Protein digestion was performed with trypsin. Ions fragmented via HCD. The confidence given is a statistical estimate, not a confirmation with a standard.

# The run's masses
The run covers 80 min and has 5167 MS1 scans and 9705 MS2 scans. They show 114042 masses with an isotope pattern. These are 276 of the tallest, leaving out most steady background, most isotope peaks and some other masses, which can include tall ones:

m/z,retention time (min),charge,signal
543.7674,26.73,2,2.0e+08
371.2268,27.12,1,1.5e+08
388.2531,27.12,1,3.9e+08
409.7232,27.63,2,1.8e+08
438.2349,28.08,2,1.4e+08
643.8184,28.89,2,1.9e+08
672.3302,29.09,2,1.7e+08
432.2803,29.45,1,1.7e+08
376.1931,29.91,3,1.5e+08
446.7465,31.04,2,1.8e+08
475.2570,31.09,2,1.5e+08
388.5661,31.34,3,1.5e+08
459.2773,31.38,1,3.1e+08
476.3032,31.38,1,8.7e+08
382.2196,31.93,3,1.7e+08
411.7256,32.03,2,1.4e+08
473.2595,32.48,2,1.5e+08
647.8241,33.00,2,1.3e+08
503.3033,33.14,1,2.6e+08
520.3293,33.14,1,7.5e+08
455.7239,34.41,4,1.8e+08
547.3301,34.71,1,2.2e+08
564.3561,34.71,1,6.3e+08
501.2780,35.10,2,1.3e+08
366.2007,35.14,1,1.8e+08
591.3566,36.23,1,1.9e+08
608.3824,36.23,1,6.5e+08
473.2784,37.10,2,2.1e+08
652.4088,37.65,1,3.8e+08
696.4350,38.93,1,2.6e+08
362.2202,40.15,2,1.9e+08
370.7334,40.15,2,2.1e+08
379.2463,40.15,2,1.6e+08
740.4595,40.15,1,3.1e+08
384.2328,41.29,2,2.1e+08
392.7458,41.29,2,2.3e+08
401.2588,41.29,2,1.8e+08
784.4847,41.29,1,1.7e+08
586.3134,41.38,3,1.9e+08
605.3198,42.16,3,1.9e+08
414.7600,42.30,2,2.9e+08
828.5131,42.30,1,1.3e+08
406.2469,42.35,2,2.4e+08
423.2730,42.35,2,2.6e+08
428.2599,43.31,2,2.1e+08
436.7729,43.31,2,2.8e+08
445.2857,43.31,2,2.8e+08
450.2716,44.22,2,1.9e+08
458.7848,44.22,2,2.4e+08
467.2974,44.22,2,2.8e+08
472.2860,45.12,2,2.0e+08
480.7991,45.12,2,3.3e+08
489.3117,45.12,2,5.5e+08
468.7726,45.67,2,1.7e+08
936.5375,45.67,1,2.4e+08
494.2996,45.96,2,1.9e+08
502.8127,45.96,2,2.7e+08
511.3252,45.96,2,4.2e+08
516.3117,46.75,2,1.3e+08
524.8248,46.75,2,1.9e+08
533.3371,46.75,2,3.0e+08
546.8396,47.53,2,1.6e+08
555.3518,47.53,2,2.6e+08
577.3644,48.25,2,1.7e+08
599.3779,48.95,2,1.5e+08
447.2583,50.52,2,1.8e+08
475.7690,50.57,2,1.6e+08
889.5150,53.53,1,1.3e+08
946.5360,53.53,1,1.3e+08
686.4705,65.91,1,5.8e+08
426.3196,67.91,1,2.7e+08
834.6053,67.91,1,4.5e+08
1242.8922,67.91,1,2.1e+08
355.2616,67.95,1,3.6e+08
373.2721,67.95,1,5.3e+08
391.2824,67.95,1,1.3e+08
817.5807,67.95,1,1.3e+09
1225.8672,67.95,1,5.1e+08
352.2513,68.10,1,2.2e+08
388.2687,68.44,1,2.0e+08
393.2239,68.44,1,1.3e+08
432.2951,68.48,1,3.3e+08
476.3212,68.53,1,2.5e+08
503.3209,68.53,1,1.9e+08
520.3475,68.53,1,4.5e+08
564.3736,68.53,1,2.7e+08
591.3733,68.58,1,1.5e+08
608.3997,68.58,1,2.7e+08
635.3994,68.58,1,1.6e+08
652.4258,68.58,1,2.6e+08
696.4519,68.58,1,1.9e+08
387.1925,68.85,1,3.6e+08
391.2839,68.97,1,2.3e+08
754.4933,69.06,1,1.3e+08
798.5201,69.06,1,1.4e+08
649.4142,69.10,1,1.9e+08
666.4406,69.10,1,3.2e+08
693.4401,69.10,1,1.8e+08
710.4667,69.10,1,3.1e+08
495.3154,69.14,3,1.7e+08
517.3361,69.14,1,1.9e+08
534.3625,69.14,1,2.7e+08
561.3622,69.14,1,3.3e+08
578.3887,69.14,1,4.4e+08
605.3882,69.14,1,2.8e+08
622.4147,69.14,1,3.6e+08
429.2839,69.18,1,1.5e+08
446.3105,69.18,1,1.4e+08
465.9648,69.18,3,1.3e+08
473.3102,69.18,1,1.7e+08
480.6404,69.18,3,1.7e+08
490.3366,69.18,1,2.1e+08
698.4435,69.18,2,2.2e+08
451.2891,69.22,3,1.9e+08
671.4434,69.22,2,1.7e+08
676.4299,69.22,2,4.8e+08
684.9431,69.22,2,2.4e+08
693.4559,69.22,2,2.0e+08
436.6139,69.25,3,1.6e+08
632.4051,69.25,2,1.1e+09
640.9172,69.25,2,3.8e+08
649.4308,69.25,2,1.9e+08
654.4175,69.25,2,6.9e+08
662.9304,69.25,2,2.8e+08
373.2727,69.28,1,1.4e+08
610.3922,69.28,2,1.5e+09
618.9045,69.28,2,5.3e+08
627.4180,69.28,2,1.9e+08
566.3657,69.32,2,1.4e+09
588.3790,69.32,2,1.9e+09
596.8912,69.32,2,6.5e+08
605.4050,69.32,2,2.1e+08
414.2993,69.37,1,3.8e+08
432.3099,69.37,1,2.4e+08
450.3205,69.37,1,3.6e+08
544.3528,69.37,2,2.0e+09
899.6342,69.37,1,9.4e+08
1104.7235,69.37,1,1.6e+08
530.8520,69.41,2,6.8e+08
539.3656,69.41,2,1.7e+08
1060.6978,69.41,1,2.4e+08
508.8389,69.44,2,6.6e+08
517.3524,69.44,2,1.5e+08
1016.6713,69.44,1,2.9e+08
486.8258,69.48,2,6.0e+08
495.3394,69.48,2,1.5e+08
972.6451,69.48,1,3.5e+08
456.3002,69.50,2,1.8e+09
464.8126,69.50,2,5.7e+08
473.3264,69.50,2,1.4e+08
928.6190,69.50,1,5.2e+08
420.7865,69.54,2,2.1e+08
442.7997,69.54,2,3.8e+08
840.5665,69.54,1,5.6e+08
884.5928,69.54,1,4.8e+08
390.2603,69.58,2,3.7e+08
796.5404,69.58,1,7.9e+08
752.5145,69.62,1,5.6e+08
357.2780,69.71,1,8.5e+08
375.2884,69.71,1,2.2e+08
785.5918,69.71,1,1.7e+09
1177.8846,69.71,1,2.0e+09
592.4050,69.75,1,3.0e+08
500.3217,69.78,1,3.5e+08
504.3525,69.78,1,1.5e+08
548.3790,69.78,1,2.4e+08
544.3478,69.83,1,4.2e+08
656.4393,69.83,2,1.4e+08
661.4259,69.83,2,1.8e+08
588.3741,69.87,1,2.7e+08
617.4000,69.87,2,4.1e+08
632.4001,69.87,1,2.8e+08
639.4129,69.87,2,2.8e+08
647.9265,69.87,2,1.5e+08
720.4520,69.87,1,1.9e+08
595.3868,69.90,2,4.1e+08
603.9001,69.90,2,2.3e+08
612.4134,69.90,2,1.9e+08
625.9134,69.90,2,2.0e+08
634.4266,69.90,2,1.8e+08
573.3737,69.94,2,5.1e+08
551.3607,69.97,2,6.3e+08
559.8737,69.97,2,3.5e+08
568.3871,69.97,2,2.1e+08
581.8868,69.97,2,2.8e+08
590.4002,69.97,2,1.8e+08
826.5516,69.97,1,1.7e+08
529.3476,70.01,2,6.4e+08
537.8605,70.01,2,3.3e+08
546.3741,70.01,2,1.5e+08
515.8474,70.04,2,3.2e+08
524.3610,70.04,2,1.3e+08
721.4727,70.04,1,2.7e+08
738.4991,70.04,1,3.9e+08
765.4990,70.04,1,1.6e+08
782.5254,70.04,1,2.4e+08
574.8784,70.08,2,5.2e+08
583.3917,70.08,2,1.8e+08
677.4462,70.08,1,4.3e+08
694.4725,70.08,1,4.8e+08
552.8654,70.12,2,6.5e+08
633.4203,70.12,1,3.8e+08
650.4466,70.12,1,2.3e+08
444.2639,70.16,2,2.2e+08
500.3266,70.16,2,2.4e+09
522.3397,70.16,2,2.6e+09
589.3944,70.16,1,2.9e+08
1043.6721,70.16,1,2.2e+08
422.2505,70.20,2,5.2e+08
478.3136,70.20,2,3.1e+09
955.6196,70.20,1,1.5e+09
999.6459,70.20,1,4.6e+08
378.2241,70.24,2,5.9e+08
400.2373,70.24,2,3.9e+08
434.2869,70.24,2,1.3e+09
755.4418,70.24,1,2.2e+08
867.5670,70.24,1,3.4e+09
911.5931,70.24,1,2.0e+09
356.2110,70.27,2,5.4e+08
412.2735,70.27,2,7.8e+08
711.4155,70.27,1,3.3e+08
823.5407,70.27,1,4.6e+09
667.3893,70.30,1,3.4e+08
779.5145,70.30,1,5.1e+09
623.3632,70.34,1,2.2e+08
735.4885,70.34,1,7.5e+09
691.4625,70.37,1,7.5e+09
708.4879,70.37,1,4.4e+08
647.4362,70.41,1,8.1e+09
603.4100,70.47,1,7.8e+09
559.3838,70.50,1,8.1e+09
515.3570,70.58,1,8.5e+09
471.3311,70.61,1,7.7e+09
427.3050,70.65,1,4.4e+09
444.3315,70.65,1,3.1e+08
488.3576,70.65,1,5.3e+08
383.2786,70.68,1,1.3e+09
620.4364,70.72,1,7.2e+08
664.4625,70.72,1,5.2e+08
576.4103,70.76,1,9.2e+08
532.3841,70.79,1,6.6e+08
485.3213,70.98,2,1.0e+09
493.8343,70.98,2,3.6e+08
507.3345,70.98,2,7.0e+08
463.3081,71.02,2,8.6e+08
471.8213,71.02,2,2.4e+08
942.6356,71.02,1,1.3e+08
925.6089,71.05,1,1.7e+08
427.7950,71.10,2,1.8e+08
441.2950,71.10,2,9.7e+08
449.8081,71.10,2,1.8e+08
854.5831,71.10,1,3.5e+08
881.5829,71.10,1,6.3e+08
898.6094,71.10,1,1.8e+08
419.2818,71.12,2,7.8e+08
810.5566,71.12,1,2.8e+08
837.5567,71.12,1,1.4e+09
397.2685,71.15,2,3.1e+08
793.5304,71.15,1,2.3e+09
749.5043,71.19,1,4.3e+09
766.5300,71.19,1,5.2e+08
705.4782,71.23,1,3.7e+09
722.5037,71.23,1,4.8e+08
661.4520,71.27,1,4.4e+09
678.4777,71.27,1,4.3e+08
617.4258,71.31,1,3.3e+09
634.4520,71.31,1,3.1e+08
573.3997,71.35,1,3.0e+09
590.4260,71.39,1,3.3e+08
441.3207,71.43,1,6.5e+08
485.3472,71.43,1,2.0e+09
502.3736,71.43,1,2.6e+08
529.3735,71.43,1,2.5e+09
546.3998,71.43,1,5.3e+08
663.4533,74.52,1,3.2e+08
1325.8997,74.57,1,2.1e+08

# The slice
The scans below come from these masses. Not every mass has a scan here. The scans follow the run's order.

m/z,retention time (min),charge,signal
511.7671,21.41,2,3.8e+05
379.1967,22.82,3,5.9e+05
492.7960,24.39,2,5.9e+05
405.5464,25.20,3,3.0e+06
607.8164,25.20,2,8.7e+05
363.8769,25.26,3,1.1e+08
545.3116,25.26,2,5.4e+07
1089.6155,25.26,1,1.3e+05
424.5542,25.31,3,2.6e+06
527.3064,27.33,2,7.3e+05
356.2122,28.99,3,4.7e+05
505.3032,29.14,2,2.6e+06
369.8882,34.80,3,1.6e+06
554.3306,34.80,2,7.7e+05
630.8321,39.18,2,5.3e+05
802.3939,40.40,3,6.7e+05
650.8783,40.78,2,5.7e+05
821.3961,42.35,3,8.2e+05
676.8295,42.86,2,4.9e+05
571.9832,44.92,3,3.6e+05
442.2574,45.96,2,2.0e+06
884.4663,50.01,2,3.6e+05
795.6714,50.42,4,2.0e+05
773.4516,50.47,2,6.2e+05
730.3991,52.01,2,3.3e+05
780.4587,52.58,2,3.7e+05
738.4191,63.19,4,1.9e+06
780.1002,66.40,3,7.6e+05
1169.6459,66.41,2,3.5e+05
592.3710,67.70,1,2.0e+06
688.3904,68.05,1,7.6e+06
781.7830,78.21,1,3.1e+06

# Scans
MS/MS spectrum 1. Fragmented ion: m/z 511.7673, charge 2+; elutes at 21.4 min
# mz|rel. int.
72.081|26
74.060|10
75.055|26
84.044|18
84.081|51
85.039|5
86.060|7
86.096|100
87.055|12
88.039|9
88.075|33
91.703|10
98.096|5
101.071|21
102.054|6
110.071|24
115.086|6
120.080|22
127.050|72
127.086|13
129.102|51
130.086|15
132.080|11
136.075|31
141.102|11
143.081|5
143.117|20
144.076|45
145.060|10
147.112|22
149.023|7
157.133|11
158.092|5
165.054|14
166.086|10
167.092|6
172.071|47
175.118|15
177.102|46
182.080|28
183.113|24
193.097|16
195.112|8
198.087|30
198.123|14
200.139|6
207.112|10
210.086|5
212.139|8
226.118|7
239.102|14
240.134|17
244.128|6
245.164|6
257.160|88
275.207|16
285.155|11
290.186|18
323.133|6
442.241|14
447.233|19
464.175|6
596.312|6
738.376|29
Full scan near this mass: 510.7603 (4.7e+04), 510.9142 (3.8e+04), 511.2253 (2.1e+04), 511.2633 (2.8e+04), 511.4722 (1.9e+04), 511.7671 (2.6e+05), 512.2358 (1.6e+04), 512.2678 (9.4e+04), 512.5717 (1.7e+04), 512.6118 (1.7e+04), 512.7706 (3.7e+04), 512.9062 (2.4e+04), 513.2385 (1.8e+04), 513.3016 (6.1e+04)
Top candidate: (cam)-NISFNDKK (confidence 30%); alternatively anything else (confidence 70%)
Annotated peaks:
m/z 86.096: imm. L/I
m/z 257.160: a2
m/z 129.102: y1-H2O
m/z 84.081: imm. K-NH3
m/z 172.071: b1
m/z 144.076: a1
m/z 738.376: y6
m/z 147.112: y1
m/z 120.080: imm. F
m/z 275.207: y2
m/z 130.086: y1-NH3
m/z 87.055: imm. N
m/z 285.155: b2
m/z 88.039: imm. D
m/z 464.175: internal-SFND
m/z 244.128: y4-NH3++

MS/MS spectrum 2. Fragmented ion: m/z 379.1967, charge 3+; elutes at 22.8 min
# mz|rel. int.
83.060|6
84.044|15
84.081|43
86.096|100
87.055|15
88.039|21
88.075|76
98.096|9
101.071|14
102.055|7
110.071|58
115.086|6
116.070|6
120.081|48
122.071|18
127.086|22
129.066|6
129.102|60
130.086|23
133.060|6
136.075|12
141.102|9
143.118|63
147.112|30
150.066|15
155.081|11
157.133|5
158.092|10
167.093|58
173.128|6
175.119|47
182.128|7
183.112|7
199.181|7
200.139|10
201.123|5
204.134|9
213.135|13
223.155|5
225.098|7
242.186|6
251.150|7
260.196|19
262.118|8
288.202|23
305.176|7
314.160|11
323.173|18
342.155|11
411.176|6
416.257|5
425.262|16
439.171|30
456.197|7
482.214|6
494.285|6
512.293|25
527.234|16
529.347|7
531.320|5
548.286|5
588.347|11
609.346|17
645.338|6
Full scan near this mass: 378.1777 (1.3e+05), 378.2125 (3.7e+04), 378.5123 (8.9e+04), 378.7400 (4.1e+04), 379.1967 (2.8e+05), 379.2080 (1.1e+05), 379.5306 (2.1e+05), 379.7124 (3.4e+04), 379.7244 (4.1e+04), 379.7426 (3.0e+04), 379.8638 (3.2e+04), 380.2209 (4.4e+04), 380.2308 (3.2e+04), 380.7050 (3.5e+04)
Top candidate: (cam)-HFNAPSHIR (confidence 55%); alternatively H(cam)FNAPSHIR (confidence 15%); alternatively anything else (confidence 30%)
Positional isomers that this scan does not fully resolve.
Annotated peaks under the best match:
m/z 86.096: imm. L/I
m/z 110.071: imm. H
m/z 167.093: a1
m/z 120.081: imm. F
m/z 175.119: y1
m/z 439.171: b3-NH3
m/z 512.293: y4
m/z 288.202: y2
m/z 609.346: y5
m/z 527.234: b4
m/z 425.262: y3
m/z 87.055: imm. N
m/z 213.135: y3++
m/z 342.155: b2
m/z 314.160: a2
m/z 158.092: y1-NH3
m/z 262.118: internal-FN
m/z 305.176: y5++
m/z 251.150: internal-HI
m/z 456.197: b3
m/z 225.098: internal-SH
m/z 494.285: y4-H2O
m/z 223.155: internal-HI-CO

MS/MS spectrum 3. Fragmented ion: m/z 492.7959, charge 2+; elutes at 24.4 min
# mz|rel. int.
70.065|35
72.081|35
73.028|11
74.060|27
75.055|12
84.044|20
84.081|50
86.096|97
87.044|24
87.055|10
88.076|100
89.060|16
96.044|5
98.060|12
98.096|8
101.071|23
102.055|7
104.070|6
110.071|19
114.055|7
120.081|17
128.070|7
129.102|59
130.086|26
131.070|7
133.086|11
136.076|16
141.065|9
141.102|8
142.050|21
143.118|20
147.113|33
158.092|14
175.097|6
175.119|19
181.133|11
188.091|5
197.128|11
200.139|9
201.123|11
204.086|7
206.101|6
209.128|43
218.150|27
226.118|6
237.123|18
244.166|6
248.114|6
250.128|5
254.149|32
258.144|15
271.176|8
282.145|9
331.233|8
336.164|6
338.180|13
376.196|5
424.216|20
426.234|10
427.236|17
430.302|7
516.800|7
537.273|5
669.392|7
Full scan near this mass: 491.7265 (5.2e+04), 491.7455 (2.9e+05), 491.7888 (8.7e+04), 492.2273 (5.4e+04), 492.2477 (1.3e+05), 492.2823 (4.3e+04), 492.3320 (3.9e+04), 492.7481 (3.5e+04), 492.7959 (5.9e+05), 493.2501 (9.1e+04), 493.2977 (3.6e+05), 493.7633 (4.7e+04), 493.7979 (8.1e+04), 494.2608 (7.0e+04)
Top candidate: (cam)-QLQQVIAK (confidence 75%); alternatively anything else (confidence 25%)
Annotated peaks:
m/z 86.096: imm. L/I
m/z 129.102: y1-H2O
m/z 84.081: imm. K-NH3
m/z 72.081: imm. V
m/z 147.113: y1
m/z 218.150: y2
m/z 130.086: y1-NH3
m/z 101.071: imm. Q
m/z 84.044: imm. Q-NH3
m/z 158.092: a1
m/z 201.123: y2-NH3
m/z 282.145: b2-NH3
m/z 200.139: y2-H2O
m/z 331.233: y3
m/z 271.176: a2
m/z 669.392: y6-NH3
m/z 430.302: y4
m/z 537.273: b4-H2O

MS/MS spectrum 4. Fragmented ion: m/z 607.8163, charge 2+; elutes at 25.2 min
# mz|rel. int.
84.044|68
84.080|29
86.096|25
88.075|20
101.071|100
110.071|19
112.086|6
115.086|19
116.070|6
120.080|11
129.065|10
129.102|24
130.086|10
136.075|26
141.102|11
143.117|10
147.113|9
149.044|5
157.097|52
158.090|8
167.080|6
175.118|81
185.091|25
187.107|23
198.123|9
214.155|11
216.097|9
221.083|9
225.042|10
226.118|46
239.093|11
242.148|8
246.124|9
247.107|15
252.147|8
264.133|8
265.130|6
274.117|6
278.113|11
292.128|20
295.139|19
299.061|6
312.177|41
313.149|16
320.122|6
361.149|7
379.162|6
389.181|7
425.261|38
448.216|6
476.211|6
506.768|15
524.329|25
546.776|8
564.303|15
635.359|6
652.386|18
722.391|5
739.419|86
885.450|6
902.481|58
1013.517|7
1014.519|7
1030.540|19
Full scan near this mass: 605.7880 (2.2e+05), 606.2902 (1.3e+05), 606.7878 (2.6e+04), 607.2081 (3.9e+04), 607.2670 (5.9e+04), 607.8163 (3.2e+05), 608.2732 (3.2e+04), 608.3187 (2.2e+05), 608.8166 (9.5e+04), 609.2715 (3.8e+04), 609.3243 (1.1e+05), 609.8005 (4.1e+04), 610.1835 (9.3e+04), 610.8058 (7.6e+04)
Top candidate: SPQYSQVIHR (confidence 99%)
Annotated peaks:
m/z 101.071: imm. Q
m/z 739.419: y6
m/z 175.118: y1
m/z 84.044: imm. Q-NH3
m/z 902.481: y7
m/z 157.097: a2
m/z 226.118: internal-PQ
m/z 312.177: y2
m/z 425.261: y3
m/z 136.075: imm. Y
m/z 86.096: imm. L/I
m/z 185.091: b2
m/z 524.329: y4
m/z 292.128: internal-QY
m/z 295.139: b3-H2O
m/z 110.071: imm. H
m/z 1030.540: y8
m/z 652.386: y5
m/z 313.149: b3
m/z 506.768: y8-H2O++
m/z 564.303: y9++
m/z 216.097: internal-SQ
m/z 198.123: internal-PQ-CO
m/z 158.090: y1-NH3
m/z 264.133: internal-QY-CO
m/z 389.181: internal-PQY
m/z 1014.519: y8-NH3 isotope
m/z 1013.517: y8-NH3
m/z 361.149: internal-QYS-H2O
m/z 476.211: b4
m/z 448.216: a4
m/z 379.162: internal-QYS
m/z 167.080: b2-H2O
m/z 885.450: b8-H2O
m/z 112.086: imm. R-NH3
m/z 635.359: y5-NH3
m/z 722.391: y6-NH3

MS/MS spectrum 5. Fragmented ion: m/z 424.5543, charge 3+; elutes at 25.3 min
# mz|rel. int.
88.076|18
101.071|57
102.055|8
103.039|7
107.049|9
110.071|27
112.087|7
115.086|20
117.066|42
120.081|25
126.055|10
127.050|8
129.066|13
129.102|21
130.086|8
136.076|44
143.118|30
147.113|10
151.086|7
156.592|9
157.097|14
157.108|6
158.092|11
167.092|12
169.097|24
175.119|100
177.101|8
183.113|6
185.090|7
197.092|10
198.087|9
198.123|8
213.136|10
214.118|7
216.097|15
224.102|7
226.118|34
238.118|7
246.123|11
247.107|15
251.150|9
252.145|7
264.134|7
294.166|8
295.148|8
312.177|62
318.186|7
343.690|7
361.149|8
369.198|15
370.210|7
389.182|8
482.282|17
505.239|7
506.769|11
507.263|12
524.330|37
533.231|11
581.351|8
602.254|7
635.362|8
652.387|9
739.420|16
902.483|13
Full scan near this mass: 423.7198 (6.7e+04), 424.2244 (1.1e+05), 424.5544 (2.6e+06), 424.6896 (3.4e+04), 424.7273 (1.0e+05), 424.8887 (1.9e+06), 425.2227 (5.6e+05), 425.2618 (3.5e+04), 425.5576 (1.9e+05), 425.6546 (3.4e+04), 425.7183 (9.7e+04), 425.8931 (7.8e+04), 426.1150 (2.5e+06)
Relative to scan 4, the neutral mass is about 57.02 Da heavier. Recurring here: scan 4's y1, y2, y4, y5, y6 and y7. Moved by the same mass: scan 4's b4 to 533.231.
Top candidate: (cam)-SPQYSQVIHR (confidence 75%); alternatively anything else (confidence 25%)
Annotated peaks:
m/z 175.119: y1
m/z 312.177: y2
m/z 101.071: imm. Q
m/z 136.076: imm. Y
m/z 117.066: a1
m/z 524.330: y4
m/z 226.118: internal-PQ
m/z 110.071: imm. H
m/z 739.420: y6
m/z 216.097: internal-SQ
m/z 902.483: y7
m/z 507.263: y8-NH3++
m/z 533.231: b4
m/z 506.769: y8-H2O++
m/z 158.092: y1-NH3
m/z 213.136: y3++
m/z 251.150: internal-IH
m/z 156.592: y2++
m/z 652.387: y5
m/z 198.087: internal-SQ-H2O
m/z 389.182: internal-PQY
m/z 635.362: y5-NH3
m/z 198.123: internal-PQ-CO
m/z 294.166: y2-H2O
m/z 295.148: y2-NH3
m/z 602.254: b5-H2O
m/z 224.102: b2-H2O
m/z 214.118: a2
m/z 112.087: imm. R-NH3
m/z 318.186: y5-NH3++
m/z 370.210: y6++
m/z 505.239: a4
m/z 157.108: y1-H2O

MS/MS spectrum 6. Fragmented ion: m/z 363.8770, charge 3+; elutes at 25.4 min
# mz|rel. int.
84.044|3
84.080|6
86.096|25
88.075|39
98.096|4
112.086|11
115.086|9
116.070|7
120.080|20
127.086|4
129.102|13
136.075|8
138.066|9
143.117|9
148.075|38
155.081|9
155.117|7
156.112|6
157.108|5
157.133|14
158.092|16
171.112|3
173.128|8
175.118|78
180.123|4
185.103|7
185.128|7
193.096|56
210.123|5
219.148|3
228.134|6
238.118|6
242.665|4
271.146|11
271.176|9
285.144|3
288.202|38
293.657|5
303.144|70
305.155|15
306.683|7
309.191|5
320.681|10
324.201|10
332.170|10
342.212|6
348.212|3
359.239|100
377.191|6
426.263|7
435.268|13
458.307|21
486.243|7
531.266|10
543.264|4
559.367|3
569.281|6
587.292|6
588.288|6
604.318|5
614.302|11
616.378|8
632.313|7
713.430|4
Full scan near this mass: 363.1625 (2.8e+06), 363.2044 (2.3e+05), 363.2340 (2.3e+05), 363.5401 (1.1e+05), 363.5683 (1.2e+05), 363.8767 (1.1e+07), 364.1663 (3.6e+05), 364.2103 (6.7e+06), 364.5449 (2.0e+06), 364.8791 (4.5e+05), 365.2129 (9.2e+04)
Top candidate: (cam)-YRPGTVALR (confidence 90%)
Annotated peaks:
m/z 359.239: y3
m/z 175.118: y1
m/z 193.096: a1
m/z 288.202: y2
m/z 86.096: imm. L/I
m/z 458.307: y4
m/z 158.092: y1-NH3
m/z 157.133: internal-AL-CO
m/z 435.268: y8++
m/z 614.302: b5-H2O
m/z 112.086: imm. R-NH3
m/z 531.266: b4
m/z 271.176: y2-NH3
m/z 155.081: internal-PG
m/z 143.117: internal-VA-CO
m/z 136.075: imm. Y
m/z 616.378: y6
m/z 185.128: internal-AL
m/z 632.313: b5
m/z 426.263: y8-H2O++
m/z 377.191: b2
m/z 342.212: y3-NH3
m/z 157.108: y1-H2O
m/z 604.318: a5
m/z 180.123: y3++
m/z 713.430: y7
m/z 127.086: internal-PG-CO
m/z 171.112: internal-VA
m/z 348.212: y7-H2O++

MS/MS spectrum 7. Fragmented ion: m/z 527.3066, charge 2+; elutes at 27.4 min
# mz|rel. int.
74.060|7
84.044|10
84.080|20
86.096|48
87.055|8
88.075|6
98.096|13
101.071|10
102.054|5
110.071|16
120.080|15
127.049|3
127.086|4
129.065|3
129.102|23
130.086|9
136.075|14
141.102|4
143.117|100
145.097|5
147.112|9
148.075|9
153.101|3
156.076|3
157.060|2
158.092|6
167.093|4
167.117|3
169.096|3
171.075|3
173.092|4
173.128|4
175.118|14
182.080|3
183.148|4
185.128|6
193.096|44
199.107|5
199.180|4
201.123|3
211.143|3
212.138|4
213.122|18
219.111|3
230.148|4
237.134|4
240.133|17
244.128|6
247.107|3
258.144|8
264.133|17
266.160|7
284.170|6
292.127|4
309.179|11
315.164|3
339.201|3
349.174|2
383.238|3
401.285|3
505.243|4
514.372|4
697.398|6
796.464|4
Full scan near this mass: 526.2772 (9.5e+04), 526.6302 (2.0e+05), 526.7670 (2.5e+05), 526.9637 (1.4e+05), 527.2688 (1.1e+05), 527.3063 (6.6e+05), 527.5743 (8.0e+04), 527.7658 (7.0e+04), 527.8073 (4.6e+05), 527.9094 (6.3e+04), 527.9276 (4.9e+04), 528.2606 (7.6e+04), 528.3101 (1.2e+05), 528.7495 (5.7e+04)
Top candidate: (cam)-LSVSQVVHK (confidence 70%); alternatively anything else (confidence 30%)
Annotated peaks:
m/z 143.117: a1
m/z 86.096: imm. L/I
m/z 129.102: y1-H2O
m/z 84.080: imm. K-NH3
m/z 240.133: b2-H2O
m/z 110.071: imm. H
m/z 101.071: imm. Q
m/z 84.044: imm. Q-NH3
m/z 130.086: y1-NH3
m/z 147.112: y1
m/z 258.144: b2
m/z 266.160: y2-H2O
m/z 284.170: y2
m/z 697.398: y6
m/z 230.148: a2
m/z 796.464: y7
m/z 339.201: b3-H2O
m/z 383.238: y3
m/z 315.164: internal-VSQ

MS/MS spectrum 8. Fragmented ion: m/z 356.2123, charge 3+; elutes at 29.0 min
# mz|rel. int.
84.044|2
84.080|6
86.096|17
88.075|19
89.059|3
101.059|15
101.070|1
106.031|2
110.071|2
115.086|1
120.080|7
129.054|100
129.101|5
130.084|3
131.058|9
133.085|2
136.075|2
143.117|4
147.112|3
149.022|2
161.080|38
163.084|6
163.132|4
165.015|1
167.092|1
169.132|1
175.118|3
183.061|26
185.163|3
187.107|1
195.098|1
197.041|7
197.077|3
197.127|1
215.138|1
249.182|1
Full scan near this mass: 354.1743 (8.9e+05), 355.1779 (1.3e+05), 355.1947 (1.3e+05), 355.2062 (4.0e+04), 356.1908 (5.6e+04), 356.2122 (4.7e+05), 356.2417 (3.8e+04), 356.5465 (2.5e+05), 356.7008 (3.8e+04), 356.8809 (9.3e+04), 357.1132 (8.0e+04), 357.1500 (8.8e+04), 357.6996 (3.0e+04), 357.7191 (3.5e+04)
Top candidate: none found

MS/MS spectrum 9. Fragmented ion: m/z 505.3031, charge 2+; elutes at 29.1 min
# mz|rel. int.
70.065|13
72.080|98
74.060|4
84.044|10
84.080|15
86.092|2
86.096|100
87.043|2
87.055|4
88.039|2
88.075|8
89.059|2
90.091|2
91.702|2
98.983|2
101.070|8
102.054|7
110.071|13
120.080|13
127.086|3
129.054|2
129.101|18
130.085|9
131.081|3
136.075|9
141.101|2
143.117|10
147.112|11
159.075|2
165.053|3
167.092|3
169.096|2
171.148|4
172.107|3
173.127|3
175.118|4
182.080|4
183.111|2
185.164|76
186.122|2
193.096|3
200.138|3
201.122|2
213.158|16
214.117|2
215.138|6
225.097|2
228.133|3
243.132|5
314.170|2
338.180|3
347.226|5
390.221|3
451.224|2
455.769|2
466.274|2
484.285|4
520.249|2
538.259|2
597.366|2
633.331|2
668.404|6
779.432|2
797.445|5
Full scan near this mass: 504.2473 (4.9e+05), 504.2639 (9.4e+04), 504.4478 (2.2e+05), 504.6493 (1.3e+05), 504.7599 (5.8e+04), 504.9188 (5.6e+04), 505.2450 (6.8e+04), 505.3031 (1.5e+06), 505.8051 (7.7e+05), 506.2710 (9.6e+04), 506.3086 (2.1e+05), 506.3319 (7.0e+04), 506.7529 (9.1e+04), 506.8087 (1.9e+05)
Top candidate: VLEALHSIK (confidence 99%)
Annotated peaks:
m/z 86.096: imm. L/I
m/z 72.080: imm. V
m/z 185.164: a2
m/z 129.101: y1-H2O
m/z 213.158: b2
m/z 84.080: imm. K-NH3
m/z 110.071: imm. H
m/z 147.112: y1
m/z 84.044: imm. E-H2O
m/z 130.085: y1-NH3
m/z 102.054: imm. E
m/z 215.138: internal-LE-CO
m/z 668.404: y6
m/z 797.445: y7
m/z 347.226: y3
m/z 243.132: internal-LE
m/z 484.285: y4
m/z 390.221: y7-H2O++
m/z 338.180: internal-LHS
m/z 173.127: internal-SI-CO
m/z 225.097: internal-HS
m/z 597.366: y5
m/z 183.111: internal-SI-H2O
m/z 455.769: y8++
m/z 314.170: internal-LEA
m/z 451.224: internal-EALH
m/z 779.432: y7-H2O
m/z 201.122: internal-SI
m/z 466.274: y4-H2O

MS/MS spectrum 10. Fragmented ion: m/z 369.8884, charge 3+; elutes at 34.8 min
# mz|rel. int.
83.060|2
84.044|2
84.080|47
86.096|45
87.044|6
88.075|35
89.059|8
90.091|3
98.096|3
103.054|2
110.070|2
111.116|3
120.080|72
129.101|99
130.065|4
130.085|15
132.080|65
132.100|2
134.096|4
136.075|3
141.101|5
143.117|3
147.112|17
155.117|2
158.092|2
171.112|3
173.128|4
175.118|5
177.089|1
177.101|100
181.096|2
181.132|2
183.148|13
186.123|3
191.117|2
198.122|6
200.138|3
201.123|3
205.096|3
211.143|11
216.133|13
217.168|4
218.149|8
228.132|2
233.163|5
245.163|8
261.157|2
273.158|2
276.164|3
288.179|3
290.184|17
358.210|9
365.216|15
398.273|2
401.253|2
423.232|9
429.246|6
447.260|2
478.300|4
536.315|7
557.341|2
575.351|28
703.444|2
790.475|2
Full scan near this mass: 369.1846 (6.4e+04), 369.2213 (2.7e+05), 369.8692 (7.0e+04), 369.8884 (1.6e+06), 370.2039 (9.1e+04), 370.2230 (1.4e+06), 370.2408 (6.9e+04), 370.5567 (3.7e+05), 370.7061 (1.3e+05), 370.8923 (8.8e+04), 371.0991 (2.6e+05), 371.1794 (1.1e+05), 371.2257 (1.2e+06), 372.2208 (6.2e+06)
Top candidate: (cam)-FLSKPIFAK (confidence 90%)
Annotated peaks:
m/z 177.101: a1
m/z 129.101: y1-H2O
m/z 120.080: imm. F
m/z 84.080: imm. K-NH3
m/z 86.096: imm. L/I
m/z 575.351: y5
m/z 290.184: a2
m/z 147.112: y1
m/z 365.216: y3
m/z 130.085: y1-NH3
m/z 183.148: internal-PI-CO
m/z 216.133: internal-SK
m/z 211.143: internal-PI
m/z 358.210: internal-PIF
m/z 218.149: y2
m/z 198.122: internal-SK-H2O
m/z 429.246: internal-PIFA
m/z 233.163: internal-IF-CO
m/z 478.300: y4
m/z 288.179: y5++
m/z 200.138: y2-H2O
m/z 205.096: b1
m/z 201.123: y2-NH3
m/z 261.157: internal-IF
m/z 790.475: y7
m/z 703.444: y6

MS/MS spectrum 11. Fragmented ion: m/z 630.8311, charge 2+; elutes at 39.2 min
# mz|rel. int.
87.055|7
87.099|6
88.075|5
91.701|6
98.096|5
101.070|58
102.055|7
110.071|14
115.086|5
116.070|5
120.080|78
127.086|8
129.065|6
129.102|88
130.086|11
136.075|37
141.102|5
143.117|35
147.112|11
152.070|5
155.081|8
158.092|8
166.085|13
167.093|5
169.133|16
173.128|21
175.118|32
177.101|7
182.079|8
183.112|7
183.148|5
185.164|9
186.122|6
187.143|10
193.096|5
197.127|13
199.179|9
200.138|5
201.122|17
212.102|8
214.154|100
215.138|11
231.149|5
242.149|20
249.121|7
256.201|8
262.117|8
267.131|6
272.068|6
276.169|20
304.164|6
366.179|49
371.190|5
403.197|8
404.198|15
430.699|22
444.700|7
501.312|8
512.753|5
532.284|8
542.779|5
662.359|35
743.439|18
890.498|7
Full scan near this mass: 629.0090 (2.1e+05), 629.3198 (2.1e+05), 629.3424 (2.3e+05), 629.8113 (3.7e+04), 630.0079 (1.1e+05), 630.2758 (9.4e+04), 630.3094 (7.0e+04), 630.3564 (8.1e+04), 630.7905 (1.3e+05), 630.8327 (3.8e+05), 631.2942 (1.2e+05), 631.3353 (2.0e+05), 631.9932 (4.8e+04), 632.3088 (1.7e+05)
Top candidate: no peptide assigned

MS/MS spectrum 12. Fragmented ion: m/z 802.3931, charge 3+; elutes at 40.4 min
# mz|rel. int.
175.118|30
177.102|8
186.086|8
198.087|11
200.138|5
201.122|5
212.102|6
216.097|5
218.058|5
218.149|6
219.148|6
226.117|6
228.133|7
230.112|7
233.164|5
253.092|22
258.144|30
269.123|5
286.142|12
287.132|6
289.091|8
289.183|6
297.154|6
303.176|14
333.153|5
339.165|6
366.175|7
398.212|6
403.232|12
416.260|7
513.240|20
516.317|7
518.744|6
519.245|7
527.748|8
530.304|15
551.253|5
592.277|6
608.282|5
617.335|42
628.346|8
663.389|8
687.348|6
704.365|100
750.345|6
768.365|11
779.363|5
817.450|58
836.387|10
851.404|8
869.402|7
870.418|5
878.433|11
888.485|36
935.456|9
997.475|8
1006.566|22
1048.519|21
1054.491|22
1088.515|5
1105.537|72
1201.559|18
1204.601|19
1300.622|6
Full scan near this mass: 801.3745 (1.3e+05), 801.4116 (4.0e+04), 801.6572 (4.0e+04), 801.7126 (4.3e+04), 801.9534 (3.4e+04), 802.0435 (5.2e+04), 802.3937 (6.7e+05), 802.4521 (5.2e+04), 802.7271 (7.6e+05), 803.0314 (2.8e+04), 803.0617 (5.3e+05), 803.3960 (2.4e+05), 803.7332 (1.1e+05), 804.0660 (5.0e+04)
Top candidate: FLHDPSATQGFVGC(cam)ALSSNIQR (confidence 99%)
Annotated peaks:
m/z 704.365: y6
m/z 1105.537: y10
m/z 817.450: y7
m/z 617.335: y5
m/z 888.485: y8
m/z 175.118: y1
m/z 253.092: internal-HD
m/z 1054.491: b10
m/z 1048.519: y9
m/z 513.240: b4
m/z 1204.601: y11
m/z 1201.559: b11
m/z 530.304: y4
m/z 303.176: y2
m/z 768.365: b7
m/z 997.475: b9
m/z 527.748: b10++
m/z 851.404: b16++
m/z 186.086: internal-QG
m/z 230.112: internal-TQ
m/z 228.133: internal-NI
m/z 869.402: b8
m/z 416.260: y3
m/z 366.175: internal-LHD
m/z 519.245: b10-H2O++ isotope
m/z 212.102: internal-TQ-H2O
m/z 1300.622: b12
m/z 750.345: b7-H2O
m/z 398.212: b3
m/z 518.744: b10-H2O++
m/z 287.132: internal-TQG
m/z 218.058: internal-GC(cam)
m/z 269.123: internal-TQG-H2O
m/z 1088.515: y10-NH3
m/z 200.138: internal-NI-CO
m/z 233.164: a2
m/z 201.122: internal-LS
m/z 333.153: internal-QGF

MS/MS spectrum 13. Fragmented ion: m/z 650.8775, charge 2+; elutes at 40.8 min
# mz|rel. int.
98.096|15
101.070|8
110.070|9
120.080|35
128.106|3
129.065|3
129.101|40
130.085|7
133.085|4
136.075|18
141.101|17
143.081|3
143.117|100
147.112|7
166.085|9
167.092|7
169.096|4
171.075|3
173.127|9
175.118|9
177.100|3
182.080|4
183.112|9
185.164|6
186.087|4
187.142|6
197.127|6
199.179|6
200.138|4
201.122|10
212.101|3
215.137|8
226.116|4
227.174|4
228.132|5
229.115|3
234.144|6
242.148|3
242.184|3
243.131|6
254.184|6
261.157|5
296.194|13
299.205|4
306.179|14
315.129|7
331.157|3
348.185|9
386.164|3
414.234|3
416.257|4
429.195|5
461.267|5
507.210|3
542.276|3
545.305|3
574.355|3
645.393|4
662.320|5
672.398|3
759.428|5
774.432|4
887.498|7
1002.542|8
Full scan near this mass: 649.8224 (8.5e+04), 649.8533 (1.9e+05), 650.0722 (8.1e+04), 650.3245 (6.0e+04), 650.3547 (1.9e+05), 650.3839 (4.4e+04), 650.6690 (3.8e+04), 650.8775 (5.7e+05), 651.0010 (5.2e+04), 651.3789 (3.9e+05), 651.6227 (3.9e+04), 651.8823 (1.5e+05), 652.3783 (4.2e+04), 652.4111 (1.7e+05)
Top candidate: (cam)-LKDLEALLNSK (confidence 75%); alternatively anything else (confidence 25%)
Annotated peaks:
m/z 143.117: a1
m/z 129.101: y1-H2O
m/z 348.185: y3
m/z 1002.542: y9
m/z 147.112: y1
m/z 130.085: y1-NH3
m/z 234.144: y2
m/z 461.267: y4
m/z 429.195: internal-DLEA
m/z 299.205: b2
m/z 645.393: y6
m/z 774.432: y7
m/z 414.234: b3
m/z 331.157: y3-NH3
m/z 574.355: y5

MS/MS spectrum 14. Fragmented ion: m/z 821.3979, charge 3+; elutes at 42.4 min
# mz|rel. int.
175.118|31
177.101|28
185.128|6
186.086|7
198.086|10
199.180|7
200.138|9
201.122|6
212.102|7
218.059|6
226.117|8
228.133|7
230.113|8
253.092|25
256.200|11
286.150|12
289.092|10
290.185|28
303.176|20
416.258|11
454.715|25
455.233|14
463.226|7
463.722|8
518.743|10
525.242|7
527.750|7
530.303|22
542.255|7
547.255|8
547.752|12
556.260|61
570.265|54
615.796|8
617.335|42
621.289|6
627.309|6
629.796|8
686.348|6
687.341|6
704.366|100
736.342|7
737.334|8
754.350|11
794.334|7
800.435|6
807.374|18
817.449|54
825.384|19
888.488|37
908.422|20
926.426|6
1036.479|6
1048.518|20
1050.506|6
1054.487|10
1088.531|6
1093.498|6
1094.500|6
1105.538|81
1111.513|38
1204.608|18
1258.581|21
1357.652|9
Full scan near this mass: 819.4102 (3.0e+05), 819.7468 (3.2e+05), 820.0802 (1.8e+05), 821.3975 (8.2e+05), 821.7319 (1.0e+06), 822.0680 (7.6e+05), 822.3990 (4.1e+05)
Top candidate: (cam)-FLHDPSATQGFVGC(cam)ALSSNIQR (confidence 45%); alternatively FLH(cam)DPSATQGFVGC(cam)ALSSNIQR (confidence 25%); alternatively anything else (confidence 30%)
Positional isomers that this scan does not fully resolve.
Annotated peaks under the best match:
m/z 704.366: y6
m/z 1105.538: y10
m/z 556.260: b10++
m/z 570.265: b4
m/z 817.449: y7
m/z 617.335: y5
m/z 1111.513: b10
m/z 888.488: y8
m/z 175.118: y1
m/z 290.185: a2
m/z 177.101: a1
m/z 454.715: b8-H2O++
m/z 253.092: internal-HD
m/z 530.303: y4
m/z 1258.581: b11
m/z 303.176: y2
m/z 1048.518: y9
m/z 908.422: b8-H2O
m/z 825.384: b7
m/z 1204.608: y11
m/z 807.374: b7-H2O
m/z 286.150: y2-NH3
m/z 547.752: b10-NH3++
m/z 416.258: y3
m/z 754.350: b6
m/z 1054.487: b9
m/z 518.743: b9-H2O++
m/z 1357.652: b12
m/z 200.138: internal-NI-CO
m/z 547.255: b10-H2O++
m/z 463.722: b8++
m/z 230.113: internal-TQ
m/z 629.796: b11++
m/z 463.226: internal-LHDP
m/z 186.086: internal-QG
m/z 527.750: b9++
m/z 736.342: b6-H2O
m/z 212.102: internal-TQ-H2O
m/z 228.133: internal-NI
m/z 542.255: internal-PSATQG
m/z 926.426: b8
m/z 218.059: internal-GC(cam)
m/z 201.122: internal-LS
m/z 1094.500: b10-H2O isotope
m/z 1036.479: b9-H2O
m/z 185.128: internal-AL
m/z 1093.498: b10-H2O
m/z 687.341: y6-NH3

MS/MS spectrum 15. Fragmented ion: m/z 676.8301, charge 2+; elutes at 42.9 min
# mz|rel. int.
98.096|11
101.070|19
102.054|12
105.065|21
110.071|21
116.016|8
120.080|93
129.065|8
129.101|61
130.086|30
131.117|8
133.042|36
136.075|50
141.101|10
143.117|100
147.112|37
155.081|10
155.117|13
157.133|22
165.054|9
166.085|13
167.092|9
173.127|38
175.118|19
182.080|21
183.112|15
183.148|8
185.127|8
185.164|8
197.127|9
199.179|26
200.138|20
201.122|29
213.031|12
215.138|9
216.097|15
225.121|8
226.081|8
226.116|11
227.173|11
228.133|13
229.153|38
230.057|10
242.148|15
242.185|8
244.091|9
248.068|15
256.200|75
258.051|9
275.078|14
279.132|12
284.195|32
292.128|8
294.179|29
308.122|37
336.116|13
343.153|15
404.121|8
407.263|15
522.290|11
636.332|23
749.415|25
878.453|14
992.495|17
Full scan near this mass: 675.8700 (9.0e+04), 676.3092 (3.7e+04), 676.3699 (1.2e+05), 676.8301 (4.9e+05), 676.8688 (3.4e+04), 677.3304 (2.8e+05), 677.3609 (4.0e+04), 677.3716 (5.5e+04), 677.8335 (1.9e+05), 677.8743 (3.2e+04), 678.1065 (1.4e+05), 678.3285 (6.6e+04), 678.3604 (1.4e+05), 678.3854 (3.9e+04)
Top candidate: ISC(cam)NELNDLFK (confidence 99%)
Annotated peaks:
m/z 120.080: imm. F
m/z 129.101: y1-H2O
m/z 173.127: a2
m/z 147.112: y1
m/z 133.042: imm. C(cam)
m/z 130.086: y1-NH3
m/z 201.122: b2
m/z 294.179: y2
m/z 749.415: y6
m/z 636.332: y5
m/z 992.495: y8
m/z 407.263: y3
m/z 183.112: b2-H2O
m/z 878.453: y7
m/z 102.054: imm. E
m/z 522.290: y4
m/z 404.121: internal-C(cam)NE

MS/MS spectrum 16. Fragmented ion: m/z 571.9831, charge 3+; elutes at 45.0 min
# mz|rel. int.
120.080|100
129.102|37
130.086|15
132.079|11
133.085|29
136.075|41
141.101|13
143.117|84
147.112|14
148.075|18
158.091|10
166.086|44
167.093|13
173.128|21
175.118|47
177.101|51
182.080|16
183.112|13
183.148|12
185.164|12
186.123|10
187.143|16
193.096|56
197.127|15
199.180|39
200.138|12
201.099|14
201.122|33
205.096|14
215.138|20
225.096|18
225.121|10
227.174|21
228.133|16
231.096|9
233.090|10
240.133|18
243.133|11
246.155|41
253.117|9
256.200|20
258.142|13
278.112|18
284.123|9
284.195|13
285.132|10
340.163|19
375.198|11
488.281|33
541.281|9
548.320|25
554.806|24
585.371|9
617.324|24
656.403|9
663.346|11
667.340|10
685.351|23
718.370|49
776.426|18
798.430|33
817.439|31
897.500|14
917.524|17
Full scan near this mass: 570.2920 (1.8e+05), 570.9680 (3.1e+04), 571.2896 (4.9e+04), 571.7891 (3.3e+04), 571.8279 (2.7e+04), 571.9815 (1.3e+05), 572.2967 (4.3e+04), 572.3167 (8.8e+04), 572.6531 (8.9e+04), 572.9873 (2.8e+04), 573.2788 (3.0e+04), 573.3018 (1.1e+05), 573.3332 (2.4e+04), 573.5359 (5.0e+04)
Top candidate: KQE(cam)LELVVTELEAR (confidence 25%); alternatively KQELE(cam)LVVTELEAR (confidence 25%); alternatively (cam)-KQELELVVTELEAR (confidence 20%); alternatively anything else (confidence 30%)
Positional isomers that this scan does not fully resolve.
Annotated peaks under the best match:
m/z 120.080: b2-H2O++
m/z 718.370: y6
m/z 175.118: y1
m/z 246.155: y2
m/z 798.430: b6
m/z 488.281: y4
m/z 817.439: y7
m/z 617.324: y5
m/z 685.351: b5
m/z 240.133: b2-NH3
m/z 897.500: b7
m/z 375.198: y3
m/z 158.091: y1-NH3
m/z 667.340: b5-H2O

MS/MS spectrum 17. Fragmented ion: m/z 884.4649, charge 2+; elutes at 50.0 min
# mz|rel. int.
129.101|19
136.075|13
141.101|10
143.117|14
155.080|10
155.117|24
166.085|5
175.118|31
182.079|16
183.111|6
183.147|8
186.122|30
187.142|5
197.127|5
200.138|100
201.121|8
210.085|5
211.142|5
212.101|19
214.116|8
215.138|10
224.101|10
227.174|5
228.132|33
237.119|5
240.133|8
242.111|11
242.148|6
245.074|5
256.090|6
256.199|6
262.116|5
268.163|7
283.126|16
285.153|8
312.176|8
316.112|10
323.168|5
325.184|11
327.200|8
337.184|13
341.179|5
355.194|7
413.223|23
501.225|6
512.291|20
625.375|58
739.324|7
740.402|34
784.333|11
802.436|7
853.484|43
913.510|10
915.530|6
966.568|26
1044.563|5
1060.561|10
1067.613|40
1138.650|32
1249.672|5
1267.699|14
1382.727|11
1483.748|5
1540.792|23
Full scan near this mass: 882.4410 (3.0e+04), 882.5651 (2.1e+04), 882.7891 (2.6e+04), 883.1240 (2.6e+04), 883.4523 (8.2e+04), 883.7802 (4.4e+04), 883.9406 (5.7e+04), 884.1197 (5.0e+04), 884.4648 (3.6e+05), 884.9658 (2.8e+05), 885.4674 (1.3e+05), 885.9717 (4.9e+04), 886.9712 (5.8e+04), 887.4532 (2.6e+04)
Top candidate: (cam)-GIGTDEATIIDIVTHR (confidence 70%); alternatively anything else (confidence 30%)
Annotated peaks:
m/z 200.138: a2
m/z 625.375: y5
m/z 853.484: y7
m/z 1067.613: y9
m/z 740.402: y6
m/z 228.132: b2
m/z 1138.650: y10
m/z 175.118: y1
m/z 966.568: y8
m/z 1540.792: y14
m/z 413.223: y3
m/z 512.291: y4
m/z 1267.699: y11
m/z 1382.727: y12
m/z 215.138: internal-TI
m/z 316.112: internal-DEA
m/z 312.176: y2
m/z 285.153: b3
m/z 201.121: internal-VT
m/z 183.111: internal-VT-H2O
m/z 501.225: b5
m/z 227.174: internal-II
m/z 245.074: internal-DE
m/z 197.127: internal-TI-H2O
m/z 1249.672: y11-H2O
m/z 187.142: internal-TI-CO

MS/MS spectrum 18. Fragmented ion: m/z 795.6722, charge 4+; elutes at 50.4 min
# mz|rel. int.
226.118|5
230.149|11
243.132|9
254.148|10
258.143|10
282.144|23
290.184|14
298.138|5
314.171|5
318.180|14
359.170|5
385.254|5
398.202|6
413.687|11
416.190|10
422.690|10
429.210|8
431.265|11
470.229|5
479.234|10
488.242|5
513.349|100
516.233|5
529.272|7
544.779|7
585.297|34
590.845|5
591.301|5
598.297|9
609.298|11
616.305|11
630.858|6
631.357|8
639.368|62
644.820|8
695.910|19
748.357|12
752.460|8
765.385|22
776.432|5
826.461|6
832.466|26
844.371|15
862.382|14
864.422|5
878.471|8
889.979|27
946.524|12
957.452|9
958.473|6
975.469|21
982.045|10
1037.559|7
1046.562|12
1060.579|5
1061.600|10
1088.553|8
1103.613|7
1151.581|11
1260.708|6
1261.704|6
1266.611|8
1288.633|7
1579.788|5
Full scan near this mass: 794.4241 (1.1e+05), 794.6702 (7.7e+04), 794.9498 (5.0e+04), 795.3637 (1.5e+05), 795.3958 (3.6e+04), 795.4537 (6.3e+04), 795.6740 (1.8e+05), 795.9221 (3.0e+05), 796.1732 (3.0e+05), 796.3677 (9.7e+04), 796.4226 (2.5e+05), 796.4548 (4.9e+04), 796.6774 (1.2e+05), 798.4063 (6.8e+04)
Top candidate: none found

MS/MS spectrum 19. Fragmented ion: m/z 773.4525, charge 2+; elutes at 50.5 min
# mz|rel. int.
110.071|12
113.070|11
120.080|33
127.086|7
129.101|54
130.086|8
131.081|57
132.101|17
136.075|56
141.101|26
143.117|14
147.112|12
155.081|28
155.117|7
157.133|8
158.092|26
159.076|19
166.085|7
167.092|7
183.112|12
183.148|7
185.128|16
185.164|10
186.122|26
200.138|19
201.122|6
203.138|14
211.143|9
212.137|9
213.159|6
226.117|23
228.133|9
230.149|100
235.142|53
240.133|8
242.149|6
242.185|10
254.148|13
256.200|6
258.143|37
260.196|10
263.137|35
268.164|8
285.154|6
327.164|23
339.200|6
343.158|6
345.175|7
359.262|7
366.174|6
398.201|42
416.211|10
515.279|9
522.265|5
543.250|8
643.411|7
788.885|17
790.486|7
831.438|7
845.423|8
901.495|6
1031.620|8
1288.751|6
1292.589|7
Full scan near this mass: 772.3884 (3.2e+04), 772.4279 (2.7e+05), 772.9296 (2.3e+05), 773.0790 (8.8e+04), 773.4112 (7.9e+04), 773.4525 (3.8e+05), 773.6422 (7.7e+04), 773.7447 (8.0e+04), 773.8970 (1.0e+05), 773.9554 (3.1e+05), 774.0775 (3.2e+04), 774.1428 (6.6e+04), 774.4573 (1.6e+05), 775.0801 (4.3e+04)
Top candidate: (cam)-TVSAVLQFGNIVLK (confidence 90%)
Annotated peaks:
m/z 230.149: a2
m/z 131.081: a1
m/z 129.101: y1-H2O
m/z 398.201: b4-H2O
m/z 258.143: b2
m/z 120.080: imm. F
m/z 327.164: b3-H2O
m/z 159.076: b1
m/z 147.112: y1
m/z 416.211: b4
m/z 242.185: y2-H2O
m/z 260.196: y2
m/z 515.279: b5
m/z 130.086: y1-NH3
m/z 240.133: b2-H2O
m/z 1031.620: y9
m/z 345.175: b3
m/z 359.262: y3
m/z 643.411: y6
m/z 1288.751: y12
m/z 285.154: internal-GNI

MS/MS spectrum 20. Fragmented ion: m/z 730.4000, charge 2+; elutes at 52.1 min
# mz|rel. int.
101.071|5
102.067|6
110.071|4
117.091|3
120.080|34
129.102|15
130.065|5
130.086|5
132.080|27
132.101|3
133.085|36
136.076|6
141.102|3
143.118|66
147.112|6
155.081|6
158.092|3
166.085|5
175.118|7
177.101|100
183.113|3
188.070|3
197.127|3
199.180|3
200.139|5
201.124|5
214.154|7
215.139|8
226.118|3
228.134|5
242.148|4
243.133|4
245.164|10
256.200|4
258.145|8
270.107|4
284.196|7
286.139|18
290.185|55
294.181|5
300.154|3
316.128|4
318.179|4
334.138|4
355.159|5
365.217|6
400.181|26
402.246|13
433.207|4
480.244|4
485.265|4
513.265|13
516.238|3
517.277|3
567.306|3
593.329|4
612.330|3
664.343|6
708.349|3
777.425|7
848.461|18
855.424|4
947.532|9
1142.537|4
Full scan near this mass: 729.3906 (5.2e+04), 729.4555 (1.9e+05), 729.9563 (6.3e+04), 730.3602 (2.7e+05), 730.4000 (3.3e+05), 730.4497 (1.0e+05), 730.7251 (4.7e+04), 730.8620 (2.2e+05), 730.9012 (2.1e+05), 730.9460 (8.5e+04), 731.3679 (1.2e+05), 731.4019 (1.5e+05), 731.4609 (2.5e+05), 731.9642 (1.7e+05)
Top candidate: (cam)-LDNLVAIFDINR (confidence 70%); alternatively anything else (confidence 30%)
Annotated peaks:
m/z 143.118: a1
m/z 120.080: imm. F
m/z 400.181: b3
m/z 848.461: y7
m/z 286.139: b2
m/z 513.265: b4
m/z 402.246: y3
m/z 947.532: y8
m/z 258.145: a2
m/z 175.118: y1
m/z 284.196: internal-LVA
m/z 777.425: y6
m/z 664.343: y5
m/z 517.277: y4
m/z 158.092: y1-NH3
m/z 612.330: b5

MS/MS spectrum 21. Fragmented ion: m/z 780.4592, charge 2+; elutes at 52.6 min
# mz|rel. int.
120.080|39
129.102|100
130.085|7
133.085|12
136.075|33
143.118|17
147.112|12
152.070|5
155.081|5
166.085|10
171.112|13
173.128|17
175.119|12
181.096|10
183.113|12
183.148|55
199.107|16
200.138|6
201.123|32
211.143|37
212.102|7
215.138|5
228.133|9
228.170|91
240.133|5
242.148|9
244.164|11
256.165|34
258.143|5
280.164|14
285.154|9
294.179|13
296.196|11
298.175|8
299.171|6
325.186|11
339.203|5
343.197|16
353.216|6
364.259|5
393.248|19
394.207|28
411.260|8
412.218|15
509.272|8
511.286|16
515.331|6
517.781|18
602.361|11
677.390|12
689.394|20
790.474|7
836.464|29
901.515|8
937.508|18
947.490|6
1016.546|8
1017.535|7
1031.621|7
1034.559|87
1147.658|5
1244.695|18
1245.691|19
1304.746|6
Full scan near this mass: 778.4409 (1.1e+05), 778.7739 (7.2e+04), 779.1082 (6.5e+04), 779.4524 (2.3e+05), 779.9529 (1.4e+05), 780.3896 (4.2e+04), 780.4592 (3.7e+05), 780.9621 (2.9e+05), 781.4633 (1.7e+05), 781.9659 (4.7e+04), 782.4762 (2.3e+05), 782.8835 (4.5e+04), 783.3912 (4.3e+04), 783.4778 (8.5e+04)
Top candidate: (cam)-VVSSVLQLGNIVFK (confidence 75%); alternatively anything else (confidence 25%)
Annotated peaks:
m/z 129.102: a1
m/z 228.170: a2
m/z 120.080: imm. F
m/z 256.165: b2
m/z 393.248: y3
m/z 511.286: b5-H2O
m/z 343.197: b3
m/z 412.218: b4-H2O
m/z 294.179: y2
m/z 677.390: y6
m/z 147.112: y1
m/z 325.186: b3-H2O
m/z 285.154: internal-LGN
m/z 901.515: y8-NH3
m/z 130.085: y1-NH3
m/z 1031.621: y9
m/z 790.474: y7
m/z 1304.746: y12
m/z 299.171: internal-QLG

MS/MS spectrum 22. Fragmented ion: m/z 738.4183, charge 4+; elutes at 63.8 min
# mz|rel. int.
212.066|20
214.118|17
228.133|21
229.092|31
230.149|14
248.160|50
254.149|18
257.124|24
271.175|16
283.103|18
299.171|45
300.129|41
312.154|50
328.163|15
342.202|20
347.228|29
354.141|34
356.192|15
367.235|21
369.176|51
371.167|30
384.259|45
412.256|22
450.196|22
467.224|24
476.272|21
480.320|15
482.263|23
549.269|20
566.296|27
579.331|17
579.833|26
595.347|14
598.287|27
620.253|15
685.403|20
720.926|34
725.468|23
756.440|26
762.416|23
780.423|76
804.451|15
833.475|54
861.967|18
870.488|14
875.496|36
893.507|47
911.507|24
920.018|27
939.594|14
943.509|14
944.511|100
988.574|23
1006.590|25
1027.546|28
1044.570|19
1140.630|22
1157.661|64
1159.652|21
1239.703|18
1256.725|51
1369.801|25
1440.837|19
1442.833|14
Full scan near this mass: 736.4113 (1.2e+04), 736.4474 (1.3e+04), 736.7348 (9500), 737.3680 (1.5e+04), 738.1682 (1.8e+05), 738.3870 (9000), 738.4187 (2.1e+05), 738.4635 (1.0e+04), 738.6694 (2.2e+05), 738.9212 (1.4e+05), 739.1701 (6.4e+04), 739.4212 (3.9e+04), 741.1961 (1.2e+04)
Top candidate: no confident match

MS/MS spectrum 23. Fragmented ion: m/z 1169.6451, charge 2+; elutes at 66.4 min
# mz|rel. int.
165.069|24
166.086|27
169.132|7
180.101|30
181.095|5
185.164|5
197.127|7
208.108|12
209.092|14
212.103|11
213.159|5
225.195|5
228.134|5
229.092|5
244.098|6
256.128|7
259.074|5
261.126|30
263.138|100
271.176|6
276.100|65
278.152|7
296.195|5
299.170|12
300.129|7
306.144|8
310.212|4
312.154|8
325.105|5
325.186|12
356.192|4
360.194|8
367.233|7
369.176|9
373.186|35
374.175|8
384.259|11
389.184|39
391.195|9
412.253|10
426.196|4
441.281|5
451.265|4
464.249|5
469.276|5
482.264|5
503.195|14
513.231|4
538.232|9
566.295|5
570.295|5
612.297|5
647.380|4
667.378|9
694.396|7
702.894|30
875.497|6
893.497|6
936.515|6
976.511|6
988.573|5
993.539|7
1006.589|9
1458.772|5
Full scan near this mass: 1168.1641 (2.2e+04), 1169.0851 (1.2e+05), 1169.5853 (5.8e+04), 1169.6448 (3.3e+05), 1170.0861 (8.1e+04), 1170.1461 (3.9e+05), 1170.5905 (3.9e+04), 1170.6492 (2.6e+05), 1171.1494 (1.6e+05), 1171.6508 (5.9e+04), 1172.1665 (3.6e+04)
Top candidate: ALGGIGPVDLLVNNAALVIM(ox)QPF (confidence 90%)
Annotated peaks:
m/z 263.138: y2
m/z 389.184: internal-IM(ox)Q
m/z 373.186: y3-H2O
m/z 166.086: y1
m/z 299.170: b4
m/z 325.186: internal-GIGP
m/z 384.259: a5
m/z 412.253: b5
m/z 538.232: y4
m/z 1006.589: b11
m/z 391.195: y3
m/z 369.176: internal-GPVD
m/z 360.194: internal-VIM(ox)
m/z 312.154: internal-PVD
m/z 367.233: internal-IGPV
m/z 300.129: internal-NNA
m/z 893.497: b10
m/z 875.497: b10-H2O
m/z 271.176: a4
m/z 228.134: internal-LGG
m/z 988.573: b11-H2O
m/z 441.281: a6
m/z 469.276: b6
m/z 647.380: b8-H2O
m/z 451.265: b6-H2O

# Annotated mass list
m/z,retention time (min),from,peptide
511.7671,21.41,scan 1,(cam)-NISFNDKK (only a guess)
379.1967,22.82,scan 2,(cam)-HFNAPSHIR (uncertain)
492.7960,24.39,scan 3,(cam)-QLQQVIAK (uncertain)
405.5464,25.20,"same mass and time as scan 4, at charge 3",SPQYSQVIHR
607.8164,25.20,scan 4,SPQYSQVIHR
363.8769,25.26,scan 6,(cam)-YRPGTVALR
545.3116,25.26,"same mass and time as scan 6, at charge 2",(cam)-YRPGTVALR
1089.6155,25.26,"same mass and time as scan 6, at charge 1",(cam)-YRPGTVALR
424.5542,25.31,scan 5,(cam)-SPQYSQVIHR (uncertain)
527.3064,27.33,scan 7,(cam)-LSVSQVVHK (uncertain)
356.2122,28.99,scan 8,not assigned
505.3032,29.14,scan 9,VLEALHSIK
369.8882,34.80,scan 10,(cam)-FLSKPIFAK
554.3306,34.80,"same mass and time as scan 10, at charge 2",(cam)-FLSKPIFAK
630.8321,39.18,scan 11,not assigned
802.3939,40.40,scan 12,FLHDPSATQGFVGC(cam)ALSSNIQR
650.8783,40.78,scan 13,(cam)-LKDLEALLNSK (uncertain)
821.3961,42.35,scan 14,(cam)-FLHDPSATQGFVGC(cam)ALSSNIQR (only a guess)
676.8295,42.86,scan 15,ISC(cam)NELNDLFK
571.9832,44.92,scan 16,KQE(cam)LELVVTELEAR (only a guess)
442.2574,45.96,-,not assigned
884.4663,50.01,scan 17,(cam)-GIGTDEATIIDIVTHR (uncertain)
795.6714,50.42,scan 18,not assigned
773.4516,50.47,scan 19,(cam)-TVSAVLQFGNIVLK
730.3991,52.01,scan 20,(cam)-LDNLVAIFDINR (uncertain)
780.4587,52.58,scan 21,(cam)-VVSSVLQLGNIVFK (uncertain)
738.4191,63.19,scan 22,not assigned
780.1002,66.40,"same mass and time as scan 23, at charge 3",ALGGIGPVDLLVNNAALVIM(ox)QPF
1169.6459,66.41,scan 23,ALGGIGPVDLLVNNAALVIM(ox)QPF
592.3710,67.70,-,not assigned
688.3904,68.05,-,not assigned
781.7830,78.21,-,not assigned